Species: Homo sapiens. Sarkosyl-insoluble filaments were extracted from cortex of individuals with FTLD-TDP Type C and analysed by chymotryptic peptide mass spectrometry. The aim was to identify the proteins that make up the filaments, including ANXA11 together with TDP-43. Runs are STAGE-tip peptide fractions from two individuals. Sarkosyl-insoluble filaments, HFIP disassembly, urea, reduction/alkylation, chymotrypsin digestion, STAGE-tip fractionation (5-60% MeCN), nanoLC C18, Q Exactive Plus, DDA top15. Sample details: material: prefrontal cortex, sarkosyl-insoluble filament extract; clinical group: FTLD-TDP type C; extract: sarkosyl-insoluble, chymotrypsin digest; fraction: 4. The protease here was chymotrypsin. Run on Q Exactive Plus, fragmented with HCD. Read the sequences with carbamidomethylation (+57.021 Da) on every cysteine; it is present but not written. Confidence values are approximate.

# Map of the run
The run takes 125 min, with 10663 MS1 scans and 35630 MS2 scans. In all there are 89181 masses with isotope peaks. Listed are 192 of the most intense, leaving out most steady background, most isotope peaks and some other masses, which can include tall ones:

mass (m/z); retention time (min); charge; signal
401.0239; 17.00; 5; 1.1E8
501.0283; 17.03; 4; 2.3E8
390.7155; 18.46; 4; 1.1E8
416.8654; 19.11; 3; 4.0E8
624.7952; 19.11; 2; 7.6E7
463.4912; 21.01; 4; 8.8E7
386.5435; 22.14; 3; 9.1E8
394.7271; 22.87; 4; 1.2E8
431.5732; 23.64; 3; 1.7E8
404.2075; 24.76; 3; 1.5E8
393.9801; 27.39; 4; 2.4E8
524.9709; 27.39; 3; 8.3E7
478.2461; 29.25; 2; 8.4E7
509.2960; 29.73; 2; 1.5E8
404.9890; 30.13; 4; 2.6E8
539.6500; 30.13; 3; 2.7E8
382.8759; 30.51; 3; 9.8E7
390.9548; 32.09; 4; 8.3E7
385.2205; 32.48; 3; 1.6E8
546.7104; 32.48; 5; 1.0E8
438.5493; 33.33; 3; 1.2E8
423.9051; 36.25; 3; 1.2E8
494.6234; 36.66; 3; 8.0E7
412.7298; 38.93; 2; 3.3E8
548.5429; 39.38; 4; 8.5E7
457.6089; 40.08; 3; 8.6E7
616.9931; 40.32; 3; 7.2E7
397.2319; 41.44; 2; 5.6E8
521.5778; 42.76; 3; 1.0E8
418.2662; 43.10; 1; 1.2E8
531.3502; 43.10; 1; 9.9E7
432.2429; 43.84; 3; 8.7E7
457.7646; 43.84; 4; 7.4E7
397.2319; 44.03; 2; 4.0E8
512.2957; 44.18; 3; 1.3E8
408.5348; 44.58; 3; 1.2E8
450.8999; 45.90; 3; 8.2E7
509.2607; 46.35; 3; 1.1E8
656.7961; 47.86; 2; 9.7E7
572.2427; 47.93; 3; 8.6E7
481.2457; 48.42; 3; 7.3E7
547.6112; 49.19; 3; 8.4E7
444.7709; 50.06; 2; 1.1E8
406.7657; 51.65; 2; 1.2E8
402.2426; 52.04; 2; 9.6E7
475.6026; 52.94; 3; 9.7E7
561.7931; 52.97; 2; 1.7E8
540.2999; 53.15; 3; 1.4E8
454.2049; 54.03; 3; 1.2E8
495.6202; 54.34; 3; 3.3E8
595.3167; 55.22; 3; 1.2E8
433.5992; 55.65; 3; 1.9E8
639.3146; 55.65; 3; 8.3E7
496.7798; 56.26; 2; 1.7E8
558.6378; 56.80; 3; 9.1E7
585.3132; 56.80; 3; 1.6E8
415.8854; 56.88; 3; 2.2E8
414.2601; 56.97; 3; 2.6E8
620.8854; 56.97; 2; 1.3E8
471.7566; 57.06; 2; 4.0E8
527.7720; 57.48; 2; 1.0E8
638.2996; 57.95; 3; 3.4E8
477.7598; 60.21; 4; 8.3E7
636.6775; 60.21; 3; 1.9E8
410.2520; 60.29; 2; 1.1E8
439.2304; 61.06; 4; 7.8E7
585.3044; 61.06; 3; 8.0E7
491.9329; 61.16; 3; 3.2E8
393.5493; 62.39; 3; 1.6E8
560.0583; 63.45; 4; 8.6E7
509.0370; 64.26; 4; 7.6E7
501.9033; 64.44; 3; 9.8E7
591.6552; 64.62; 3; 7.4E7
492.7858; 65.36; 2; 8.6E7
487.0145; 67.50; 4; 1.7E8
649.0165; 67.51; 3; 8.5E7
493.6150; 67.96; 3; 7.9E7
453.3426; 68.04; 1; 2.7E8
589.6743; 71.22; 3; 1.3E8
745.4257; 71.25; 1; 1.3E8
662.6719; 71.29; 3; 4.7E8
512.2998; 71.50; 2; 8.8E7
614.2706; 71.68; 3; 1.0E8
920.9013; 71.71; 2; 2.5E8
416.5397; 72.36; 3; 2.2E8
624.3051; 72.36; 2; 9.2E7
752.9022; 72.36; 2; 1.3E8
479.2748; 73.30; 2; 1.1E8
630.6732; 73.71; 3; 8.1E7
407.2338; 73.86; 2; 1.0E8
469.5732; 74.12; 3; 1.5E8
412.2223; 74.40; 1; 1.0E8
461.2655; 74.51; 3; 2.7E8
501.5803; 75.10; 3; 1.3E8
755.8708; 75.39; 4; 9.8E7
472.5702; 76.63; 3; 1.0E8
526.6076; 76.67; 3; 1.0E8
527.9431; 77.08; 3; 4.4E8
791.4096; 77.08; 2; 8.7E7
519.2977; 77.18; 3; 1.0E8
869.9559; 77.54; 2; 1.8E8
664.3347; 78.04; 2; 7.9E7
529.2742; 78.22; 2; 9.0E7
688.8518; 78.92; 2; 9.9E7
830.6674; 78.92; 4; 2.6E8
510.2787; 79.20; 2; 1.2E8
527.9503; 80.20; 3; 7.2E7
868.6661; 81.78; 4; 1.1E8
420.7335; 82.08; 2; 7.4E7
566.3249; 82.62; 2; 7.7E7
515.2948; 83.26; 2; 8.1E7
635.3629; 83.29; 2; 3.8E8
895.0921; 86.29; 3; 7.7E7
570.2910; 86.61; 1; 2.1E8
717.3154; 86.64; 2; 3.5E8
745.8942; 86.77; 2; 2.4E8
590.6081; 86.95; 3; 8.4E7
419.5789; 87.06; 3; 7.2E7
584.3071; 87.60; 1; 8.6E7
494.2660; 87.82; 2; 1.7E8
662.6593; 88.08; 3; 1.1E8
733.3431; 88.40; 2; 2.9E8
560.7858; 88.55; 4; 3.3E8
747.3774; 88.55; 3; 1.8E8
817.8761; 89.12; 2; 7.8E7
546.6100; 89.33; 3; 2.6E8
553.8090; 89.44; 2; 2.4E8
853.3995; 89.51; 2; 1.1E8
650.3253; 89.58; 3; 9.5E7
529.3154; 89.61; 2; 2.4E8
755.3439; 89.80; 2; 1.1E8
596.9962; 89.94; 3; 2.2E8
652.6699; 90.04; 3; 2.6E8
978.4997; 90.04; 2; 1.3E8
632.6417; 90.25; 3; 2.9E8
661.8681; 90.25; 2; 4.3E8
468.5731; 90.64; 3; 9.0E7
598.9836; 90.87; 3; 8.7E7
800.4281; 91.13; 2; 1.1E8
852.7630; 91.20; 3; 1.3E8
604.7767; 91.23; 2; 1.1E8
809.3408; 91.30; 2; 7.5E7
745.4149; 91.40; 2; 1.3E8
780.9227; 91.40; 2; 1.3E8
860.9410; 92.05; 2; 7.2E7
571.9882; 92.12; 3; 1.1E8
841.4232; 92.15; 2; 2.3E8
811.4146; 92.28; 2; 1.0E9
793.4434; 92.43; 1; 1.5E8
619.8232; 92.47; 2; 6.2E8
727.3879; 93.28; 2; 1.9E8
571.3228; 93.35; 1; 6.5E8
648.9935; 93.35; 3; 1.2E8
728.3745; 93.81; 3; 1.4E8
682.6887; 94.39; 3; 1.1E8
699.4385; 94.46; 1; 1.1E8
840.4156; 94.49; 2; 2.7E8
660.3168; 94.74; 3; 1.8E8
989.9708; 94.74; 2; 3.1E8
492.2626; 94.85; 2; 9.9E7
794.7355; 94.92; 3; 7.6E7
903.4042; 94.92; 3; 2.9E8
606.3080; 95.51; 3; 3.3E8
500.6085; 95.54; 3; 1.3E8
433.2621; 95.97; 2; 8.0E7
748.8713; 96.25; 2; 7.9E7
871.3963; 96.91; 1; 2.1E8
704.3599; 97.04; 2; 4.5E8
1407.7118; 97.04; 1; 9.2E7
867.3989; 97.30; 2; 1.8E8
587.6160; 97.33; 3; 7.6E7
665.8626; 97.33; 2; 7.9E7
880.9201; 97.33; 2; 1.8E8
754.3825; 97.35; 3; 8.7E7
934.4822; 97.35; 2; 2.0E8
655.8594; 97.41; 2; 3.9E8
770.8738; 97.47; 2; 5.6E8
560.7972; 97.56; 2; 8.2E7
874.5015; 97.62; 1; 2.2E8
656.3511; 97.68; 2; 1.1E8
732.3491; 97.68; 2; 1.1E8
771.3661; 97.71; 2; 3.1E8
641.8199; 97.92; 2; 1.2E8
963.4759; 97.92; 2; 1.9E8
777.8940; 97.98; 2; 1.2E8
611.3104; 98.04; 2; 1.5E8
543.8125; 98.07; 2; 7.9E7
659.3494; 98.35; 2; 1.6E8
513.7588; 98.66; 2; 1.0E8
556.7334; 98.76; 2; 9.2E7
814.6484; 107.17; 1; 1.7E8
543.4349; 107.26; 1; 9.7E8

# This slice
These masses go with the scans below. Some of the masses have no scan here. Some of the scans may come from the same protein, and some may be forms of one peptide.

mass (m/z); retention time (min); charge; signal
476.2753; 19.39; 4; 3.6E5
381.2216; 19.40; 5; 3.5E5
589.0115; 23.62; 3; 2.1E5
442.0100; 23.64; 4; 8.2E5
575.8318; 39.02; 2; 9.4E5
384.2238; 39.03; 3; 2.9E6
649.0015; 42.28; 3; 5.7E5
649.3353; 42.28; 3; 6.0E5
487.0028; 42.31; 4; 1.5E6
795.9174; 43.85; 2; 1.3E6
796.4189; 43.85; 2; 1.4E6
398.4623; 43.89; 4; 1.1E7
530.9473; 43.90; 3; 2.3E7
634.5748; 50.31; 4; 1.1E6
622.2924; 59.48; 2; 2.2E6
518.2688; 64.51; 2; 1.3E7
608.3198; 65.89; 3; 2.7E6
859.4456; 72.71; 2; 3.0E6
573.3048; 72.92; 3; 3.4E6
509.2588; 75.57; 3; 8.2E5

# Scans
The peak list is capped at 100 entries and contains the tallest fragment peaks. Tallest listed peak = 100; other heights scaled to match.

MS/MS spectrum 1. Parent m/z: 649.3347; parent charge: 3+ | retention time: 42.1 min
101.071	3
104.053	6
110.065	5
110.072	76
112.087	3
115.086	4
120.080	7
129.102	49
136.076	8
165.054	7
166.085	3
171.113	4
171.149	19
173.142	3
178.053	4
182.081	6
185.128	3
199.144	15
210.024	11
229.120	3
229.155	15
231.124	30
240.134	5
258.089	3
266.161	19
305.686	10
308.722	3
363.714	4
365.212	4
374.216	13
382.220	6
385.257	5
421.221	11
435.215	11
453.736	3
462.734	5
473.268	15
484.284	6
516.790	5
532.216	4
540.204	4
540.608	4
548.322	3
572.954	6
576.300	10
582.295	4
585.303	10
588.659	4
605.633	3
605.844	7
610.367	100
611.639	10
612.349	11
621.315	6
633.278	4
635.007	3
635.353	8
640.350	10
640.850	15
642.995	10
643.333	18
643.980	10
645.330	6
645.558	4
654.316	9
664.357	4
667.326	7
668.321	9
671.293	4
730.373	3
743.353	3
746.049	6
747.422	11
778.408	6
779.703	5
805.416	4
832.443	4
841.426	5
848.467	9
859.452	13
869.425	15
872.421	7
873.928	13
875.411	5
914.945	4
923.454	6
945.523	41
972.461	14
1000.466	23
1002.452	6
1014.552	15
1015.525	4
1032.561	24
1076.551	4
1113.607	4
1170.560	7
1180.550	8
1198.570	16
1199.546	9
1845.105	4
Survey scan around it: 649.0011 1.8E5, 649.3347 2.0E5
Candidate: VVERQPCMPTHPQRPL selected as M+1 (99%)
Source protein: Signal transducer and activator of transcription 1-alpha/beta (STAT1, P42224) (or a close relative)
Annotated peaks: 610.37 y5, 110.07 imm. H, 945.52 y8, 1000.47 b8, 171.15 a2, 643.33 p-NH3^3, 1198.57 b10, 473.27 y8^2, 229.16 y2, 869.43 b7, 199.14 b2, 374.22 y6^2, 873.93 y14^2, 747.42 y6, 435.22 b7^2, 612.35 b5, 643.00 p-H2O^3, 305.69 y5^2, 848.47 y7, 668.32 b11^2, 1180.55 b10-H2O, 667.33 y11^2, 104.05 imm. M, 382.22 int. RQP, 484.28 b4, 923.45 y15^2, 841.43 a7, 385.26 y3, 914.95 y15-NH3^2, 1076.55 y9, 101.07 imm. Q, 258.09 int. PC, 112.09 imm. R-NH3

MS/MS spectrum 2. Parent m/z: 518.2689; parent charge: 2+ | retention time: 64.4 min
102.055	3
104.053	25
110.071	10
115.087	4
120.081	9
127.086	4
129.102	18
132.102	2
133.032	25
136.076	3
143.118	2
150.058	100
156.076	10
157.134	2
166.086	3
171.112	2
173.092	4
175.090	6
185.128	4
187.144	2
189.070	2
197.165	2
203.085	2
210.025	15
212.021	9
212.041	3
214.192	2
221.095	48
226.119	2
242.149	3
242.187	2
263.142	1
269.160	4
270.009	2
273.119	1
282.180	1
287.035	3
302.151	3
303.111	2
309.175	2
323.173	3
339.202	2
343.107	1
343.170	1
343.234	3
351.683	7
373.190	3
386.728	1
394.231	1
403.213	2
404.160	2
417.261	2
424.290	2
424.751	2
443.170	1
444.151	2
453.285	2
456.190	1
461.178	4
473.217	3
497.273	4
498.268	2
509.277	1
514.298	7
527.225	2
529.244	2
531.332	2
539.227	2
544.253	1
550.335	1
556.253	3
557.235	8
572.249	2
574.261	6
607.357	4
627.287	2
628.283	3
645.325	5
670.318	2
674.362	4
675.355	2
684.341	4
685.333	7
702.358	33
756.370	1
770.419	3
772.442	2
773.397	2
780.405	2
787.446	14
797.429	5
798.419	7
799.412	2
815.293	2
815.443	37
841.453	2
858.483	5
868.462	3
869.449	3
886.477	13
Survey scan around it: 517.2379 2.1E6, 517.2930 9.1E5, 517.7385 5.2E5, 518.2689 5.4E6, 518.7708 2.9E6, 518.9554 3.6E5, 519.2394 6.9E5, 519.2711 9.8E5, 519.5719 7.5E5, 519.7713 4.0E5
Candidate: KITGNMGLAM (99%)
Source protein: Sterol carrier protein 2 (SCP2, P22307)
Annotated peaks: 150.06 y1, 221.10 y2, 815.44 b8, 702.36 b7, 104.05 imm. M, 787.45 a8, 886.48 b9, 798.42 b8-NH3, 514.30 b5, 685.33 b7-NH3, 351.68 b7^2, 797.43 b8-H2O, 858.48 a9, 185.13 int. LA, 674.36 a7, 497.27 b5-NH3, 868.46 b9-H2O, 869.45 b9-NH3, 242.15 int. GLA, 343.23 b3, 323.17 b6^2, 302.15 int. MGL, 373.19 y4-H2O, 171.11 int. GL, 214.19 a2, 404.16 int. TGNM, 203.09 y2-H2O, 189.07 int. MG, 157.13 int. LA-CO, 242.19 b2, 303.11 int. GNM, 143.12 int. GL-CO, 273.12 int. TGN, 343.17 b7-NH3^2

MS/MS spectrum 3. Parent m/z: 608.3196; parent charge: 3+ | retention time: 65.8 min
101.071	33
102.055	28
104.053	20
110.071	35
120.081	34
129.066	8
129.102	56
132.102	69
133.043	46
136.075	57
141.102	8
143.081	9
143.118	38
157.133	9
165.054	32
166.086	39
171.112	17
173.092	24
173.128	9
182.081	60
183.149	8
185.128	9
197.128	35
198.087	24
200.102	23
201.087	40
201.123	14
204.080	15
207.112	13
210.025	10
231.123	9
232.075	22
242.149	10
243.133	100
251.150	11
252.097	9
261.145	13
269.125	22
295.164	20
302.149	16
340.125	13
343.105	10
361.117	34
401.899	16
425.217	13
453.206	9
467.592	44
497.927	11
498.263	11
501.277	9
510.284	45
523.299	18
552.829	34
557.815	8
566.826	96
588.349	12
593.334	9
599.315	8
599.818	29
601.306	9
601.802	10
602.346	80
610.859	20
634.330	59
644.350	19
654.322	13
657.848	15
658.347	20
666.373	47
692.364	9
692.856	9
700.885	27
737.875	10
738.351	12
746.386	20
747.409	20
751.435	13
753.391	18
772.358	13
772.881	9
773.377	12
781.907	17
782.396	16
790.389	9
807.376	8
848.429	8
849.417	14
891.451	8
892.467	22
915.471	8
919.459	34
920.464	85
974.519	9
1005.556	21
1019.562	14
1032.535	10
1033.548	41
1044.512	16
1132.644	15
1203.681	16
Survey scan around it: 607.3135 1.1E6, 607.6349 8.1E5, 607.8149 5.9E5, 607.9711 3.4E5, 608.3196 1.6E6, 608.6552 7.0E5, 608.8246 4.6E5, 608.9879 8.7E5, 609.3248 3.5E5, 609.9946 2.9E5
Candidate: ISKGHPLGATGLAQCAEL (99%)
Source protein: Sterol carrier protein 2 (SCP2, P22307)
Annotated peaks: 243.13 y2-H2O, 566.83 b12^2, 602.35 b13^2, 132.10 y1, 666.37 b14^2, 133.04 imm. C(cam), 510.28 b11^2, 110.07 imm. H, 361.12 int. CAE, 101.07 imm. Q, 102.06 imm. E, 746.39 b15^2, 523.30 b5, 781.91 b16^2, 1203.68 b13, 1132.64 b12, 1019.56 b11, 201.12 b2, 261.15 y2, 343.11 int. CAE-H2O, 242.15 int. LGA, 737.88 b15-NH3^2, 593.33 b13-H2O^2, 173.13 a2, 501.28 b11-H2O^2, 557.82 b12-H2O^2

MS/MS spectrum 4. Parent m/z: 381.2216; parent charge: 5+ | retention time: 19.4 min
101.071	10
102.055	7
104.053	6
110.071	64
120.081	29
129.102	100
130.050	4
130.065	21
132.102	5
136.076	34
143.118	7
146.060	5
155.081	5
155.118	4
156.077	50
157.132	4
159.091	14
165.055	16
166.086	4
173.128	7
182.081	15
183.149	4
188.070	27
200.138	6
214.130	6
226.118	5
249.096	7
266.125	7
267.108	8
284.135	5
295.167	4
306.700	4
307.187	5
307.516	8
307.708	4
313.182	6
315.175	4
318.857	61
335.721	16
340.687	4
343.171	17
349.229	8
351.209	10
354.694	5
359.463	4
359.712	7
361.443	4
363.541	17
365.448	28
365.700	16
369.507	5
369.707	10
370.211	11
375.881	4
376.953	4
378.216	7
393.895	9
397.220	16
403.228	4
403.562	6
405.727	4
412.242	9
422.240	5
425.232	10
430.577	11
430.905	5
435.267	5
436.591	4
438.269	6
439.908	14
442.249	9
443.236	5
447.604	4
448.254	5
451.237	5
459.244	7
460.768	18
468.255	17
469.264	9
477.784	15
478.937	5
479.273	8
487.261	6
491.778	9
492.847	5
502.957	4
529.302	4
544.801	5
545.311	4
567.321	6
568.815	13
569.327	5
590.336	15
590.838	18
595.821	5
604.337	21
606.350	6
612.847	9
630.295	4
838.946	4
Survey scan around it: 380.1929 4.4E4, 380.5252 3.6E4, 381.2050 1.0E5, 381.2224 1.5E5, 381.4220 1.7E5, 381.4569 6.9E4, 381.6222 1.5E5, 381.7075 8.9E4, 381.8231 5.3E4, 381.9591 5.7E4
Candidate: RGEAGKRQVPGAKVALQH (99%)
Source protein: Sterol carrier protein 2 (SCP2, P22307)
Annotated peaks: 110.07 imm. H, 156.08 y1, 604.34 b12^2, 460.77 y9^2, 343.17 b3, 468.26 y4, 397.22 y3, 568.82 b11^2, 101.07 imm. Q, 369.71 b7-NH3^2, 491.78 b9^2, 412.24 y8^2, 442.25 b8^2, 267.11 y2-NH3, 307.52 y9^3, 378.22 b7^2, 102.06 imm. E, 266.13 y2-H2O, 214.13 b2, 567.32 y5, 226.12 y4-NH3^2, 284.14 y2, 451.24 y4-NH3, 595.82 b12-NH3^2, 315.18 a3, 295.17 b8^3, 403.23 b12^3

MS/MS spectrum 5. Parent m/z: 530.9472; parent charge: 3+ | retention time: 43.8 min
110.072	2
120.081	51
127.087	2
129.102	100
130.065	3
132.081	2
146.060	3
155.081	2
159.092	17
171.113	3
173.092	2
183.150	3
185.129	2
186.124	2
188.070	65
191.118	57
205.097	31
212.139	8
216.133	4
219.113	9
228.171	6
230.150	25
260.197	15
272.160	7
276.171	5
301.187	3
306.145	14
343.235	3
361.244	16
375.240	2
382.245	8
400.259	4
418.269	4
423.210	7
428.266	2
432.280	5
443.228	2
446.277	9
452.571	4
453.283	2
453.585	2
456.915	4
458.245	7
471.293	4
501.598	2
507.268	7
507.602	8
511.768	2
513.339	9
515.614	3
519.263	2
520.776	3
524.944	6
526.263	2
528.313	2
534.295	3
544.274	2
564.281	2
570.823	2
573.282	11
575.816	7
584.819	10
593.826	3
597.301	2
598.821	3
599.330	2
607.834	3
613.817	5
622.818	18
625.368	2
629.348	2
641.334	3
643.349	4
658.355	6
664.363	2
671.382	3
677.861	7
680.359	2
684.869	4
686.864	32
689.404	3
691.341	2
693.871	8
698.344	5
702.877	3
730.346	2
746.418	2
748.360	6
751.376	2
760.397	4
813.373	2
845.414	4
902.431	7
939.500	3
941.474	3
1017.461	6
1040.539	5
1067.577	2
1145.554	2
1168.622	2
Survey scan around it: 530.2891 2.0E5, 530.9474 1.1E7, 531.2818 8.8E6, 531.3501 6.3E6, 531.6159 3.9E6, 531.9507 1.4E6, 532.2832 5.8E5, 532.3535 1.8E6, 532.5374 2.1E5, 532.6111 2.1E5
Candidate: AFKVKDGPGGKEATW (99%)
Source protein: Sterol carrier protein 2 (SCP2, P22307)
Annotated peaks: 191.12 a2, 120.08 imm. F, 686.86 y13^2, 205.10 y1, 622.82 y12^2, 159.09 imm. W, 306.15 y2, 573.28 y11^2, 219.11 b2, 446.28 b4, 507.60 y14^3+i, 693.87 b14^2, 507.27 y14^3, 902.43 y9, 677.86 y13-H2O^2, 458.25 y13^3, 423.21 y8^2, 748.36 y7, 228.17 int. KV, 1017.46 y10, 524.94 p-H2O^3, 276.17 int. FK, 613.82 y12-H2O^2, 845.41 y8, 643.35 b13^2, 684.87 b14-H2O^2, 760.40 y14^2, 471.29 int. KVKD, 607.83 b12^2, 598.82 b12-H2O^2, 689.40 b6, 939.50 b10-H2O, 671.38 b6-H2O, 564.28 y11-H2O^2, 746.42 b7, 691.34 y6, 428.27 b4-H2O, 1145.55 y11, 173.09 int. AT, 155.08 int. GP, 730.35 y7-H2O, 127.09 int. GP-CO, 186.12 int. GK, 375.24 int. FKV

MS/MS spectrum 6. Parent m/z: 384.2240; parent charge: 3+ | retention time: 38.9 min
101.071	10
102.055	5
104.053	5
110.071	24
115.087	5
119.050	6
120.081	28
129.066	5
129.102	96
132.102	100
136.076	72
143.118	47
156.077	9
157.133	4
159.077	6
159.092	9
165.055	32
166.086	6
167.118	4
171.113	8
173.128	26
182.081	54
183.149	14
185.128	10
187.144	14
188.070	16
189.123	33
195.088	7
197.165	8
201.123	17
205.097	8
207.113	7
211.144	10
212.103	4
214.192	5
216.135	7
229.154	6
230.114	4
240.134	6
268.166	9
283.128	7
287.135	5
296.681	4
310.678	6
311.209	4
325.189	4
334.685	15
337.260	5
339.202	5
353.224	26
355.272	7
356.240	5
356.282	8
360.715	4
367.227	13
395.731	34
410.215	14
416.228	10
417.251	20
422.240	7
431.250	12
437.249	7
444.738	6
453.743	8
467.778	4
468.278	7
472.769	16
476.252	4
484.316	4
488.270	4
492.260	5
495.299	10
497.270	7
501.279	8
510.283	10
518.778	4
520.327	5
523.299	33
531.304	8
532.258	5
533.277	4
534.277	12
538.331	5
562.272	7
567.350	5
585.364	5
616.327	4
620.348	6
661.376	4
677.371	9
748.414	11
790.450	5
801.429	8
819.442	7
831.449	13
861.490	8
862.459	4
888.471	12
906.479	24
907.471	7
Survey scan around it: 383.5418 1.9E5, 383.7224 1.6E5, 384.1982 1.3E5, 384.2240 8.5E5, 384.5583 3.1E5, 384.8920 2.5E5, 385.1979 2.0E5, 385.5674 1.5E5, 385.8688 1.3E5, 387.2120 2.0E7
Against scan 3, the neutral mass is about 672.29 Da lighter. The peaks in common include that scan's b2, b5, b11^2 and y1.
Candidate: ISKGHPLGATGL (99%)
Source protein: Sterol carrier protein 2 (SCP2, P22307)
Annotated peaks: 132.10 y1, 395.73 b8^2, 523.30 b5, 189.12 y2, 173.13 a2, 110.07 imm. H, 201.12 b2, 472.77 b10-H2O^2, 410.22 int. SKGH, 367.23 b7^2, 431.25 b9^2, 510.28 b11^2, 495.30 a5, 268.17 int. PLG, 861.49 b9, 501.28 b11-H2O^2, 171.11 y2-H2O, 497.27 int. PLGATG, 422.24 b9-H2O^2, 620.35 b6, 310.68 b6^2, 790.45 b8, 339.20 int. PLGA, 287.14 int. GATG, 311.21 b3-H2O, 212.10 int. GAT-H2O, 230.11 int. GAT

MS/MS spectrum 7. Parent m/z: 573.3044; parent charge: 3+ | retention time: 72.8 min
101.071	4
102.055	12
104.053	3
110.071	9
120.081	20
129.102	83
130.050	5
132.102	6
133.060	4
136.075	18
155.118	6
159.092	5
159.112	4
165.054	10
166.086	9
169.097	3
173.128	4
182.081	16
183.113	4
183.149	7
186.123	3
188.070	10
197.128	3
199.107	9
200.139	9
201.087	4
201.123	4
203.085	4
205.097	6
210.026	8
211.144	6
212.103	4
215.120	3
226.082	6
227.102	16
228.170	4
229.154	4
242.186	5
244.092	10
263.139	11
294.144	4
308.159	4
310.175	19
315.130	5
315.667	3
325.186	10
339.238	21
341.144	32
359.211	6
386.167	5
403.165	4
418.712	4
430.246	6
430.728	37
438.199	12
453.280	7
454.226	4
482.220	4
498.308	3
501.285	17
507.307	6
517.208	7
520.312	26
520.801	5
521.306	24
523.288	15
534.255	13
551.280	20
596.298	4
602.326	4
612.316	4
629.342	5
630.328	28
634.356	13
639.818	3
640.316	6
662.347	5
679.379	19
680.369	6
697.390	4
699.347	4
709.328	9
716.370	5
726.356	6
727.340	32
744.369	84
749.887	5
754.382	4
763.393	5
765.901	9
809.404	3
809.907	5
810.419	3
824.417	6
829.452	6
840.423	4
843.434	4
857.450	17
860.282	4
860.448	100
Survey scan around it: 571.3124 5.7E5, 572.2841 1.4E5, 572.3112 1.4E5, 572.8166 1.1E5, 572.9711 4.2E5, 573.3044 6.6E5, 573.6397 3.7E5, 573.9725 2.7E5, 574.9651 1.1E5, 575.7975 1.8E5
Candidate: KVMAAENIPENPLKY selected as M+1 (99%)
Source protein: Signal transducer and activator of transcription 1-alpha/beta (STAT1, P42224)
Annotated peaks: 860.45 y7, 744.37 b7, 430.73 y7^2, 341.14 int. PEN, 727.34 b7-NH3, 630.33 b6, 520.31 y4, 339.24 int. PLK, 551.28 int. PENPL, 679.38 int. PENPLK, 310.18 y2, 136.08 imm. Y, 501.29 b5, 857.45 b8, 227.10 int. PE, 182.08 y1, 634.36 y5, 438.20 int. PENP, 102.06 imm. E, 325.19 int. NIP, 244.09 int. EN, 199.11 int. PE-CO, 453.28 int. NPLK, 226.08 int. EN-H2O, 829.45 a8, 211.14 b2-NH3, 430.25 b4, 726.36 b7-H2O, 359.21 b3, 315.13 int. AEN, 763.39 y6, 386.17 int. AAEN, 242.19 int. LK, 716.37 a7, 201.09 int. AE, 203.09 int. MA, 212.10 int. NP, 403.17 int. MAAE, 228.17 b2, 454.23 int. ENIP, 612.32 b6-H2O, 840.42 b8-NH3, 104.05 imm. M, 315.67 b6^2

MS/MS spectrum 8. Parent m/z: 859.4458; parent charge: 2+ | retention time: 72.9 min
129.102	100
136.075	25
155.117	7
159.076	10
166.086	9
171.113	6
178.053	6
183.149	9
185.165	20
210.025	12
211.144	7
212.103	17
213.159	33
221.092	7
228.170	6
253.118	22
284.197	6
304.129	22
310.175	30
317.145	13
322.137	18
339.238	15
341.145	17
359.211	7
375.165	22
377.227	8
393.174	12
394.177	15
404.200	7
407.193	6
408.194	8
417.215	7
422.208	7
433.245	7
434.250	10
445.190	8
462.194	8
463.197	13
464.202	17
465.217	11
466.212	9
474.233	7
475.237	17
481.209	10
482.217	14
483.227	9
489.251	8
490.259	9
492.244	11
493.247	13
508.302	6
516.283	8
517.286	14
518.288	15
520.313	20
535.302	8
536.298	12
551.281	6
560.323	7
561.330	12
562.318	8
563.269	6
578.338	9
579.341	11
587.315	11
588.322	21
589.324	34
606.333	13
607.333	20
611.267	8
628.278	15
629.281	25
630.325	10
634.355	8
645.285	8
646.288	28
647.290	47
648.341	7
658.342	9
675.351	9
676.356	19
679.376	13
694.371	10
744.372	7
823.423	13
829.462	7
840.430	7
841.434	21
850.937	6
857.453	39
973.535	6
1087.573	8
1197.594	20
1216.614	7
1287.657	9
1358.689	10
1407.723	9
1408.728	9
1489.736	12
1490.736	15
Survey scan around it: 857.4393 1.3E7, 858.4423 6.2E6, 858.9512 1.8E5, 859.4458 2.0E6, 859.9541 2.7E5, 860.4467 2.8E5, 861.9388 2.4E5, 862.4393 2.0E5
Candidate: KVMAAENIPENPLKY selected as M+1 (90%)
Source protein: Signal transducer and activator of transcription 1-alpha/beta (STAT1, P42224)
Annotated peaks: 857.45 b8, 310.18 y2, 136.08 imm. Y, 841.43 b8-NH3+i, 1197.59 b11, 520.31 y4, 1490.74 y13+i, 1489.74 y13, 1358.69 y12, 630.33 b6, 1287.66 y11, 1408.73 b13+i, 1407.72 b13, 1087.57 y9, 634.36 y5, 211.14 b2-NH3, 829.46 a8, 359.21 b3, 744.37 b7, 840.43 b8-NH3, 1216.61 y10, 973.54 y8, 228.17 b2

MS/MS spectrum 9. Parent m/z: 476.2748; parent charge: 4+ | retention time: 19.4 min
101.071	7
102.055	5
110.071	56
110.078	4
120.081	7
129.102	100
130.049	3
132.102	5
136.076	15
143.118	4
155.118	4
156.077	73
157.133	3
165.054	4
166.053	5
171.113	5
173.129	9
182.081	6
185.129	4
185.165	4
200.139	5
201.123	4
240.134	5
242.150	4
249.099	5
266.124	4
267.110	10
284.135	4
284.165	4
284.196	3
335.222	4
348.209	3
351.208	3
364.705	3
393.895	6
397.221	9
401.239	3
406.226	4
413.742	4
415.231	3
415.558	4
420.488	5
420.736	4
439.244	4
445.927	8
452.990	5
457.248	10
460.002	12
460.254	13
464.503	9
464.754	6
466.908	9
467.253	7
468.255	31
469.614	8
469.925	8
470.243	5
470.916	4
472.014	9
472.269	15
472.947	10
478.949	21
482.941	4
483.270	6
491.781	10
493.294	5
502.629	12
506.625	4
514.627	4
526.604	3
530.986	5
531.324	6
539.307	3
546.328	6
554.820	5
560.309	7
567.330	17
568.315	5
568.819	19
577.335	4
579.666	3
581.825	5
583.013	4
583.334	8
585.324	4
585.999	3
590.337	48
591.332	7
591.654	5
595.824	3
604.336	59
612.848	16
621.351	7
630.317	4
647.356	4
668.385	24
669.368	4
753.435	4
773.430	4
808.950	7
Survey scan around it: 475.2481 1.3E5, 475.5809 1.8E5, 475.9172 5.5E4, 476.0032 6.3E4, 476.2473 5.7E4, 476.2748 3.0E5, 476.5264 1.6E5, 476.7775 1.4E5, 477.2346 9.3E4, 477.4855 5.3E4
Same neutral mass as scan 4, in a different charge state and at about the same time. The peaks in common include that scan's b9^2, b11^2, b12^2, y1, y2, y3, y4 and y5.
Candidate: RGEAGKRQVPGAKVALQH (90%)
Source protein: Sterol carrier protein 2 (SCP2, P22307)
Annotated peaks: 156.08 y1, 604.34 b12^2, 110.07 imm. H, 468.26 y4, 668.39 b13^2, 478.95 b14^3, 568.82 b11^2, 567.33 y5, 472.27 p-NH3^4+i, 502.63 b15^3, 491.78 b9^2, 267.11 y2-NH3, 472.01 p-NH3^4, 397.22 y3, 445.93 b13^3, 101.07 imm. Q, 560.31 b11-NH3^2, 483.27 b9-NH3^2, 102.06 imm. E, 200.14 int. AK, 171.11 int. VA, 266.12 y2-H2O, 583.01 b17^3, 284.14 y2, 284.17 y5^2, 753.44 b15^2, 242.15 int. LQ, 185.13 int. AL, 143.12 int. VA-CO, 348.21 y6^2, 595.82 b12-NH3^2, 284.20 int. VAL, 157.13 int. AL-CO

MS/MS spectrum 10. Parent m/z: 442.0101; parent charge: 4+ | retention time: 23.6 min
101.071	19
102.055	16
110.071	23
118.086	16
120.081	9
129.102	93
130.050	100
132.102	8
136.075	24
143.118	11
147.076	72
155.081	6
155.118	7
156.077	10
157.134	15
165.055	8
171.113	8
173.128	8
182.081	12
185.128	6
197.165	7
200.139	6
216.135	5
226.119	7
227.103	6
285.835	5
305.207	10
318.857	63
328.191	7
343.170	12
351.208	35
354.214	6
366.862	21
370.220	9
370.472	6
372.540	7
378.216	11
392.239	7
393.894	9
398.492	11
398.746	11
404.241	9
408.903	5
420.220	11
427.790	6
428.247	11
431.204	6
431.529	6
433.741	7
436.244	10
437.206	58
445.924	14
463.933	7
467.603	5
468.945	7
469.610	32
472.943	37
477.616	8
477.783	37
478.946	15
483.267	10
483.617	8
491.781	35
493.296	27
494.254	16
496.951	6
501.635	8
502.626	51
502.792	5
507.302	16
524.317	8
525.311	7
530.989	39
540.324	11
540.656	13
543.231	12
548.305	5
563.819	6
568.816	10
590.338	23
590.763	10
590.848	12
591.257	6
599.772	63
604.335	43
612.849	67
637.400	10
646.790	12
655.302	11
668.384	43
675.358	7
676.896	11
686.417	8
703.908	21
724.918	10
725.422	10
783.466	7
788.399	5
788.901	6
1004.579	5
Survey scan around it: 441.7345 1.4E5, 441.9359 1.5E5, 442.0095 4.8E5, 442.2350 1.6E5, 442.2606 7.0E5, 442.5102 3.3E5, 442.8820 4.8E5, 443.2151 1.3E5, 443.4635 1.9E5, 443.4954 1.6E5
Compared with scan 9, the neutral mass is about 137.06 Da lighter. Recurring here: scan 9's b9^2, b11^2, b12^2, b13^2, b13^3, b14^3 and b15^3. Shifted by that mass: that scan's y2 to 147.08 (y1 here).
Candidate: RGEAGKRQVPGAKVALQ (99%)
Source protein: Sterol carrier protein 2 (SCP2, P22307)
Annotated peaks: 130.05 y1-NH3, 147.08 y1, 502.63 b15^3, 604.34 b12^2, 668.38 b13^2, 491.78 b9^2, 101.07 imm. Q, 102.06 imm. E, 478.95 b14^3, 445.92 b13^3, 540.66 b16^3+i, 343.17 b3, 378.22 b7^2, 540.32 b16^3, 483.27 b9-NH3^2, 568.82 b11^2, 686.42 y7, 524.32 int. PGAKVA, 328.19 b9^3, 783.47 y8, 392.24 y8^2, 226.12 int. PGA, 354.21 int. PGAK

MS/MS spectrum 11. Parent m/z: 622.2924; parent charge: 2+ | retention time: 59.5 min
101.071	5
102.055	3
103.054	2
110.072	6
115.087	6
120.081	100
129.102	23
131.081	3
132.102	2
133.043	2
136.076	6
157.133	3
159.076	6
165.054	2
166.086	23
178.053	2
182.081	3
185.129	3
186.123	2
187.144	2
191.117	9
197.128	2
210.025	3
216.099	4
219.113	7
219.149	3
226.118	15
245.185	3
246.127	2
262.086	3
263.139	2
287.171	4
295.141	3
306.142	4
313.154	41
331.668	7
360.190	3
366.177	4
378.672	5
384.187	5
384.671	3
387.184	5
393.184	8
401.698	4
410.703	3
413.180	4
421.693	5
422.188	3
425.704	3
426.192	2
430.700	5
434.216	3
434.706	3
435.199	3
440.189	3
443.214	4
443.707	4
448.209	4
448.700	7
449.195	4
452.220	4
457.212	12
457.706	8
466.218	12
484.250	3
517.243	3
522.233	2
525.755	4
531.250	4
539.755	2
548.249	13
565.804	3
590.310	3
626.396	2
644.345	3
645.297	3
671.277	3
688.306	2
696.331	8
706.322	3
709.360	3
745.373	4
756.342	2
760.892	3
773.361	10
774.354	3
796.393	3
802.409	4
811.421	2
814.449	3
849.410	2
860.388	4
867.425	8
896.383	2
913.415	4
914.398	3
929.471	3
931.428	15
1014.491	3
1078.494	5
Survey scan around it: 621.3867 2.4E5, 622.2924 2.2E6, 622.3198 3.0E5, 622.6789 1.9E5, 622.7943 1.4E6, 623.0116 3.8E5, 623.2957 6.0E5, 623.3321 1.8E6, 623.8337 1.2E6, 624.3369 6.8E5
Candidate: TGKM(ox)NPQSAFF (99%)
Source protein: Sterol carrier protein 2 (SCP2, P22307)
Annotated peaks: 120.08 imm. F, 313.15 y2, 166.09 y1, 226.12 int. PQ, 931.43 b9, 548.25 b5, 457.21 b9-H2O^2, 466.22 b9^2, 773.36 b7, 191.12 int. AF-CO, 867.43 b9-CH4SO, 457.71 b9-NH3^2, 696.33 y6, 219.11 int. AF, 159.08 b2, 421.69 b8-H2O^2, 101.07 imm. Q, 378.67 b7-NH3^2, 430.70 b8^2, 384.19 y3, 1078.49 b10, 387.18 b7^2, 216.10 int. QS, 913.42 b9-H2O, 306.14 int. SAF, 860.39 b8, 287.17 b3, 914.40 b9-NH3, 422.19 b8-NH3^2, 484.25 b5-CH4SO, 131.08 a2, 709.36 b7-CH4SO, 262.09 int. M(ox)N, 645.30 b6, 796.39 b8-CH4SO, 539.76 b10^2, 186.12 int. GK

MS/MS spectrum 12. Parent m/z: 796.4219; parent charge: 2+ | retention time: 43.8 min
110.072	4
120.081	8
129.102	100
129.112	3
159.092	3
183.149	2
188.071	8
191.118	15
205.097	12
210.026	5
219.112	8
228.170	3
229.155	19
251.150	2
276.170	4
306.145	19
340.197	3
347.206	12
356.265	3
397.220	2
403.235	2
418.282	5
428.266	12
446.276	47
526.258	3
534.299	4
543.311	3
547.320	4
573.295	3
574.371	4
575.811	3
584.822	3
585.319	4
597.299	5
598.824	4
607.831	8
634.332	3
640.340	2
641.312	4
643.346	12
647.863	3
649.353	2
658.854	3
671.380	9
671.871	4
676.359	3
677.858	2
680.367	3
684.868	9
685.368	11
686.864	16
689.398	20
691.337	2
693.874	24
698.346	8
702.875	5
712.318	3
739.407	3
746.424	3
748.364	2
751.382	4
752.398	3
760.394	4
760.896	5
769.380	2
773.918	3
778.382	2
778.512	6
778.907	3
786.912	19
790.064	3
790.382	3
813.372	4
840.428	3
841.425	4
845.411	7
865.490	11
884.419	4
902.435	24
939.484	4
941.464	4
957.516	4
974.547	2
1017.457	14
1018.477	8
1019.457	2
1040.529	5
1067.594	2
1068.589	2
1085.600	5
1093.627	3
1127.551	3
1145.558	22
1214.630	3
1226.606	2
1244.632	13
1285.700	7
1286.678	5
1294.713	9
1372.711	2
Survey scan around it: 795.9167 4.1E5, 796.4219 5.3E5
Candidate: AFKVKDGPGGKEATW selected as M+1 (99%)
Source protein: Sterol carrier protein 2 (SCP2, P22307)
Annotated peaks: 446.28 b4, 693.87 b14^2, 902.44 y9, 1145.56 y11, 689.40 b6, 306.15 y2, 786.91 p-H2O^2, 686.86 y13^2, 191.12 a2, 1017.46 y10, 1244.63 y12, 428.27 b4-H2O, 347.21 b3, 643.35 b13^2, 205.10 y1, 685.37 b14-NH3^2, 671.38 b6-H2O, 684.87 b14-H2O^2, 607.83 b12^2, 120.08 imm. F, 219.11 b2, 845.41 y8, 1285.70 b13, 418.28 a4, 1085.60 b11, 760.90 y14^2+i, 598.82 b12-H2O^2, 751.38 y14-H2O^2, 884.42 y9-H2O, 760.39 y14^2, 276.17 int. FK, 534.30 b11-H2O^2, 574.37 b5, 957.52 b10, 340.20 int. PGGK, 1214.63 b12, 228.17 int. KV, 746.42 b7, 543.31 b11^2, 356.27 int. KVK, 634.33 y5, 159.09 imm. W, 1127.55 y11-H2O, 1372.71 y13, 748.36 y7, 691.34 y6, 1226.61 y12-H2O, 1068.59 b11-NH3, 677.86 y13-H2O^2, 1067.59 b11-H2O

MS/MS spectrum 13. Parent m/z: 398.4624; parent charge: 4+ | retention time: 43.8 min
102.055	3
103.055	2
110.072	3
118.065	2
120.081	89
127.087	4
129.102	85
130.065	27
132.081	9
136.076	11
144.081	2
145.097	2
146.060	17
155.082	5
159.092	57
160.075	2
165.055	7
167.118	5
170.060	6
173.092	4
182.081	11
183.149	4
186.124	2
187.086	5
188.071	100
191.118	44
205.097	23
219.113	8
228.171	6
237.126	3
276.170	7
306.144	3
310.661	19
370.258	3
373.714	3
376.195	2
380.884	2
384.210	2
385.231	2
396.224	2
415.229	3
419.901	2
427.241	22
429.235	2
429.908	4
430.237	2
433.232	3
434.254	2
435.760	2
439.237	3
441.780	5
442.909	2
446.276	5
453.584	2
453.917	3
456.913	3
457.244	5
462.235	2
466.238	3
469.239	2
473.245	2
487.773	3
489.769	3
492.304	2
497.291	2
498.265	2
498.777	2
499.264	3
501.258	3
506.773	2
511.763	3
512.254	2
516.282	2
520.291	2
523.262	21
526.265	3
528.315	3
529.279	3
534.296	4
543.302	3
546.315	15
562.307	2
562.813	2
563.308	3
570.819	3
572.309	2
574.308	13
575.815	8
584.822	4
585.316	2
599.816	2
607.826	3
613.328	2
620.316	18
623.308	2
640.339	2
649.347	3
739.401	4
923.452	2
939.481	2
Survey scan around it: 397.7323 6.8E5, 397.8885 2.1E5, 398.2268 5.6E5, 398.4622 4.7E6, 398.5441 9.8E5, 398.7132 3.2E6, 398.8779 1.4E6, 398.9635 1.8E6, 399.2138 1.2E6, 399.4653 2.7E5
The same neutral mass as scan 5, at another charge and at about the same time. Shared peaks include that scan's b2, b4, b12^2, y1 and y2.
Candidate: AFKVKDGPGGKEATW (99%)
Source protein: Sterol carrier protein 2 (SCP2, P22307)
Annotated peaks: 120.08 imm. F, 159.09 imm. W, 191.12 a2, 205.10 y1, 219.11 b2, 187.09 y1-H2O, 446.28 b4, 373.71 b7^2, 306.14 y2, 102.06 imm. E, 607.83 b12^2, 469.24 int. PGGKE, 429.24 b13^3

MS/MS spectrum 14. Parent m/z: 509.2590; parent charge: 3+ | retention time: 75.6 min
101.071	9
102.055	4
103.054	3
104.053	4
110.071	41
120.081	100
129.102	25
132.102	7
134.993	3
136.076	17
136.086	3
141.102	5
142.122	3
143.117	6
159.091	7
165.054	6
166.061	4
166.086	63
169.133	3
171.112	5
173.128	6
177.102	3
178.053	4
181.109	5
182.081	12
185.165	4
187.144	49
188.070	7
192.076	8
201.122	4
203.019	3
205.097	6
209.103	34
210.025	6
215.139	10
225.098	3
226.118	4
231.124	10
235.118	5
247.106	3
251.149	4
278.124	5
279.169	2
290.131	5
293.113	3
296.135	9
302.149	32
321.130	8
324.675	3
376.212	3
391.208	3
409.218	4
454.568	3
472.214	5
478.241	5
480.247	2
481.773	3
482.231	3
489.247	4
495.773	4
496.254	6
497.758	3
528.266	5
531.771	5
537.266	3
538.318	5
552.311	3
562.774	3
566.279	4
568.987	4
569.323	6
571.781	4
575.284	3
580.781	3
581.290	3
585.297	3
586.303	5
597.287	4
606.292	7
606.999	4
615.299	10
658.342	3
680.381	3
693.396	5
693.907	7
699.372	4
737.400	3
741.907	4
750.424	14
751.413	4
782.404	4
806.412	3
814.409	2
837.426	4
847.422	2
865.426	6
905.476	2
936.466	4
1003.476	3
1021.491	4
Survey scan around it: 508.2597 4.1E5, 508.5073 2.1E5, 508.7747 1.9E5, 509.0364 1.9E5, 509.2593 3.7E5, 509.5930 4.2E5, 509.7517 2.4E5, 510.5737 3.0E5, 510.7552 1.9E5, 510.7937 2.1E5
Candidate: AHSLSPTLEHSSLF (99%)
Source protein: Baculoviral IAP repeat-containing protein 2 (BIRC2, Q13490)
Annotated peaks: 120.08 imm. F, 166.09 y1, 110.07 imm. H, 209.10 b2, 615.30 b12-H2O^2, 296.14 b3, 496.25 b5, 181.11 a2, 478.24 b5-H2O, 528.27 b10-H2O^2, 278.12 b3-H2O, 936.47 b9, 409.22 b4, 571.78 b11-H2O^2, 102.06 imm. E, 575.28 b6-H2O, 580.78 b11^2, 391.21 b4-H2O, 537.27 b10^2, 279.17 y2, 814.41 y7-H2O

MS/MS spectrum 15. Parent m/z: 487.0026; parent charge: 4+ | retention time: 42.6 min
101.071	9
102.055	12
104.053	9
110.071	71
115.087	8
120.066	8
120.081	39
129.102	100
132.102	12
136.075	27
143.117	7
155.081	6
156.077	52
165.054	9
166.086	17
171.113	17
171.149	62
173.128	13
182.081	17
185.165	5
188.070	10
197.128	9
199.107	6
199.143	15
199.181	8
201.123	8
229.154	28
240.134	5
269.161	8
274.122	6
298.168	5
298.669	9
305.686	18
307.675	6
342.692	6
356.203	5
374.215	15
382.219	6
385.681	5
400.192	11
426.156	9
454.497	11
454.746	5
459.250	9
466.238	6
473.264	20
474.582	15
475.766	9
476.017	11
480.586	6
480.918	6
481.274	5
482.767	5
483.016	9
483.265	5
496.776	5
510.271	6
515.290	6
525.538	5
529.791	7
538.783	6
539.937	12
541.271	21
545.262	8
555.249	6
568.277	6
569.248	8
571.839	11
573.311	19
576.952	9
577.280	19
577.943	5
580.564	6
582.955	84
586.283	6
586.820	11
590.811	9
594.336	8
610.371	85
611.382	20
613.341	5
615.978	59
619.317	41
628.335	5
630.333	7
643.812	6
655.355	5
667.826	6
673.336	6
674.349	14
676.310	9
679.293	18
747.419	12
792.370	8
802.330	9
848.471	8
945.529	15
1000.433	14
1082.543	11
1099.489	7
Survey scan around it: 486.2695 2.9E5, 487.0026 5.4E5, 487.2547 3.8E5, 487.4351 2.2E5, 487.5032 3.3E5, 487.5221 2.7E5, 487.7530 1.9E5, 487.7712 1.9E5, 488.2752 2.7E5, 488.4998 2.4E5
Candidate: VVERQPCMPTHPQRPL (99%)
Source protein: Signal transducer and activator of transcription 1-alpha/beta (STAT1, P42224) (or a close relative)
Annotated peaks: 610.37 y5, 582.96 y14^3, 110.07 imm. H, 171.15 a2, 615.98 y15^3, 229.15 y2, 473.26 y8^2, 305.69 y5^2, 199.14 b2, 945.53 y8, 374.22 y6^2, 102.06 imm. E, 747.42 y6, 132.10 y1, 539.94 y13^3, 101.07 imm. Q, 104.05 imm. M, 848.47 y7, 594.34 b5-H2O, 382.22 int. RQP, 538.78 y9^2, 298.17 b5-NH3^2

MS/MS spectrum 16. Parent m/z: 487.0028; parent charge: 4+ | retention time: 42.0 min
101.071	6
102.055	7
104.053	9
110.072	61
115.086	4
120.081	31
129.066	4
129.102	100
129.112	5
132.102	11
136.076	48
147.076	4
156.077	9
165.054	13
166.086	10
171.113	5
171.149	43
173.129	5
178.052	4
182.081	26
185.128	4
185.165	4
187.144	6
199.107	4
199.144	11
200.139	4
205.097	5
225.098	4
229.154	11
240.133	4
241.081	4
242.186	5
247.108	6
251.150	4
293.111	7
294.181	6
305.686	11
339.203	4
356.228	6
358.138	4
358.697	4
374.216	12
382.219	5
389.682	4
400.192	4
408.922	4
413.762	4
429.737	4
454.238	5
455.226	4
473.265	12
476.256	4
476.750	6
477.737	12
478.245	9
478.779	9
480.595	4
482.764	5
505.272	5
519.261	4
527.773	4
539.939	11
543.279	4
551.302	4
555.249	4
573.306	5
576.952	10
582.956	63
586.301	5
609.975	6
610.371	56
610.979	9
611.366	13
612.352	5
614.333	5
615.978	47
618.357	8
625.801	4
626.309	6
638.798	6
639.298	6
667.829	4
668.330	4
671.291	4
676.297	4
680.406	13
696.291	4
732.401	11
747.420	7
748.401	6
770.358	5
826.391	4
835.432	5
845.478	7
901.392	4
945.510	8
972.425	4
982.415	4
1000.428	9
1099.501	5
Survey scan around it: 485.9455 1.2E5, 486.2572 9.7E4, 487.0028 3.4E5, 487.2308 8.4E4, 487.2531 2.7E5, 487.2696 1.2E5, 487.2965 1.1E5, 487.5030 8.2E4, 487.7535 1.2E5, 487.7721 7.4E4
Same precursor as scan 15. Recurring here: that scan's y5, y5^2, y6, y6^2, y8^2, y13^3, y14^3 and y15^3.
Candidate: VVERQPCMPTHPQRPL (99%)
Source protein: Signal transducer and activator of transcription 1-alpha/beta (STAT1, P42224) (or a close relative)
Annotated peaks: 582.96 y14^3, 110.07 imm. H, 610.37 y5, 615.98 y15^3, 171.15 a2, 374.22 y6^2, 473.27 y8^2, 229.15 y2, 539.94 y13^3, 199.14 b2, 305.69 y5^2, 132.10 y1, 104.05 imm. M, 102.06 imm. E, 747.42 y6, 101.07 imm. Q, 612.35 b5, 129.11 imm. R, 382.22 int. RQP

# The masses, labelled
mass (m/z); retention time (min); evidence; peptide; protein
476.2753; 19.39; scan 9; RGEAGKRQVPGAKVALQH; SCP2
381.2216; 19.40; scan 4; RGEAGKRQVPGAKVALQH; SCP2
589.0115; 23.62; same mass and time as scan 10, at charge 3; RGEAGKRQVPGAKVALQ; SCP2
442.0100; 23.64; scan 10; RGEAGKRQVPGAKVALQ; SCP2
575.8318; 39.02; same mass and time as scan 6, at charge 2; ISKGHPLGATGL; SCP2
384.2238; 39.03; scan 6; ISKGHPLGATGL; SCP2
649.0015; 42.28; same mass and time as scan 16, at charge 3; VVERQPCMPTHPQRPL; STAT1 (or a close relative)
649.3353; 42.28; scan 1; VVERQPCMPTHPQRPL selected as M+1; STAT1 (or a close relative)
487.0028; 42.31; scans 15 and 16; VVERQPCMPTHPQRPL; STAT1 (or a close relative)
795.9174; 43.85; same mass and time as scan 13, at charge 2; AFKVKDGPGGKEATW; SCP2
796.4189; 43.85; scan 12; AFKVKDGPGGKEATW selected as M+1; SCP2
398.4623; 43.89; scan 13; AFKVKDGPGGKEATW; SCP2
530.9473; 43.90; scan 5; AFKVKDGPGGKEATW; SCP2
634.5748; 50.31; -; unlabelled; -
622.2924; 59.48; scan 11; TGKM(ox)NPQSAFF; SCP2
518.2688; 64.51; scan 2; KITGNMGLAM; SCP2
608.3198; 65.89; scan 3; ISKGHPLGATGLAQCAEL; SCP2
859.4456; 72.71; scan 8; KVMAAENIPENPLKY selected as M+1; STAT1
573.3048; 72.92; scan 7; KVMAAENIPENPLKY selected as M+1; STAT1
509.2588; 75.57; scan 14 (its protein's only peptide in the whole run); AHSLSPTLEHSSLF; BIRC2 (rests on one peptide)

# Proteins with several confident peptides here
- Scans 1, 7, 8, 15 and 16: 2 peptides of Signal transducer and activator of transcription 1-alpha/beta (STAT1, P42224). These scans cover residues 318-333 and 652-666 of its 750 residues. 1 of the peptides could also come from a close relative.
- Scans 2, 3, 4, 5, 6, 9, 10, 11, 12 and 13: 7 peptides of Sterol carrier protein 2 (SCP2, P22307). These scans cover residues 351-368, 373-390, 460-474, 509-519 and 524-533 of its 547 residues.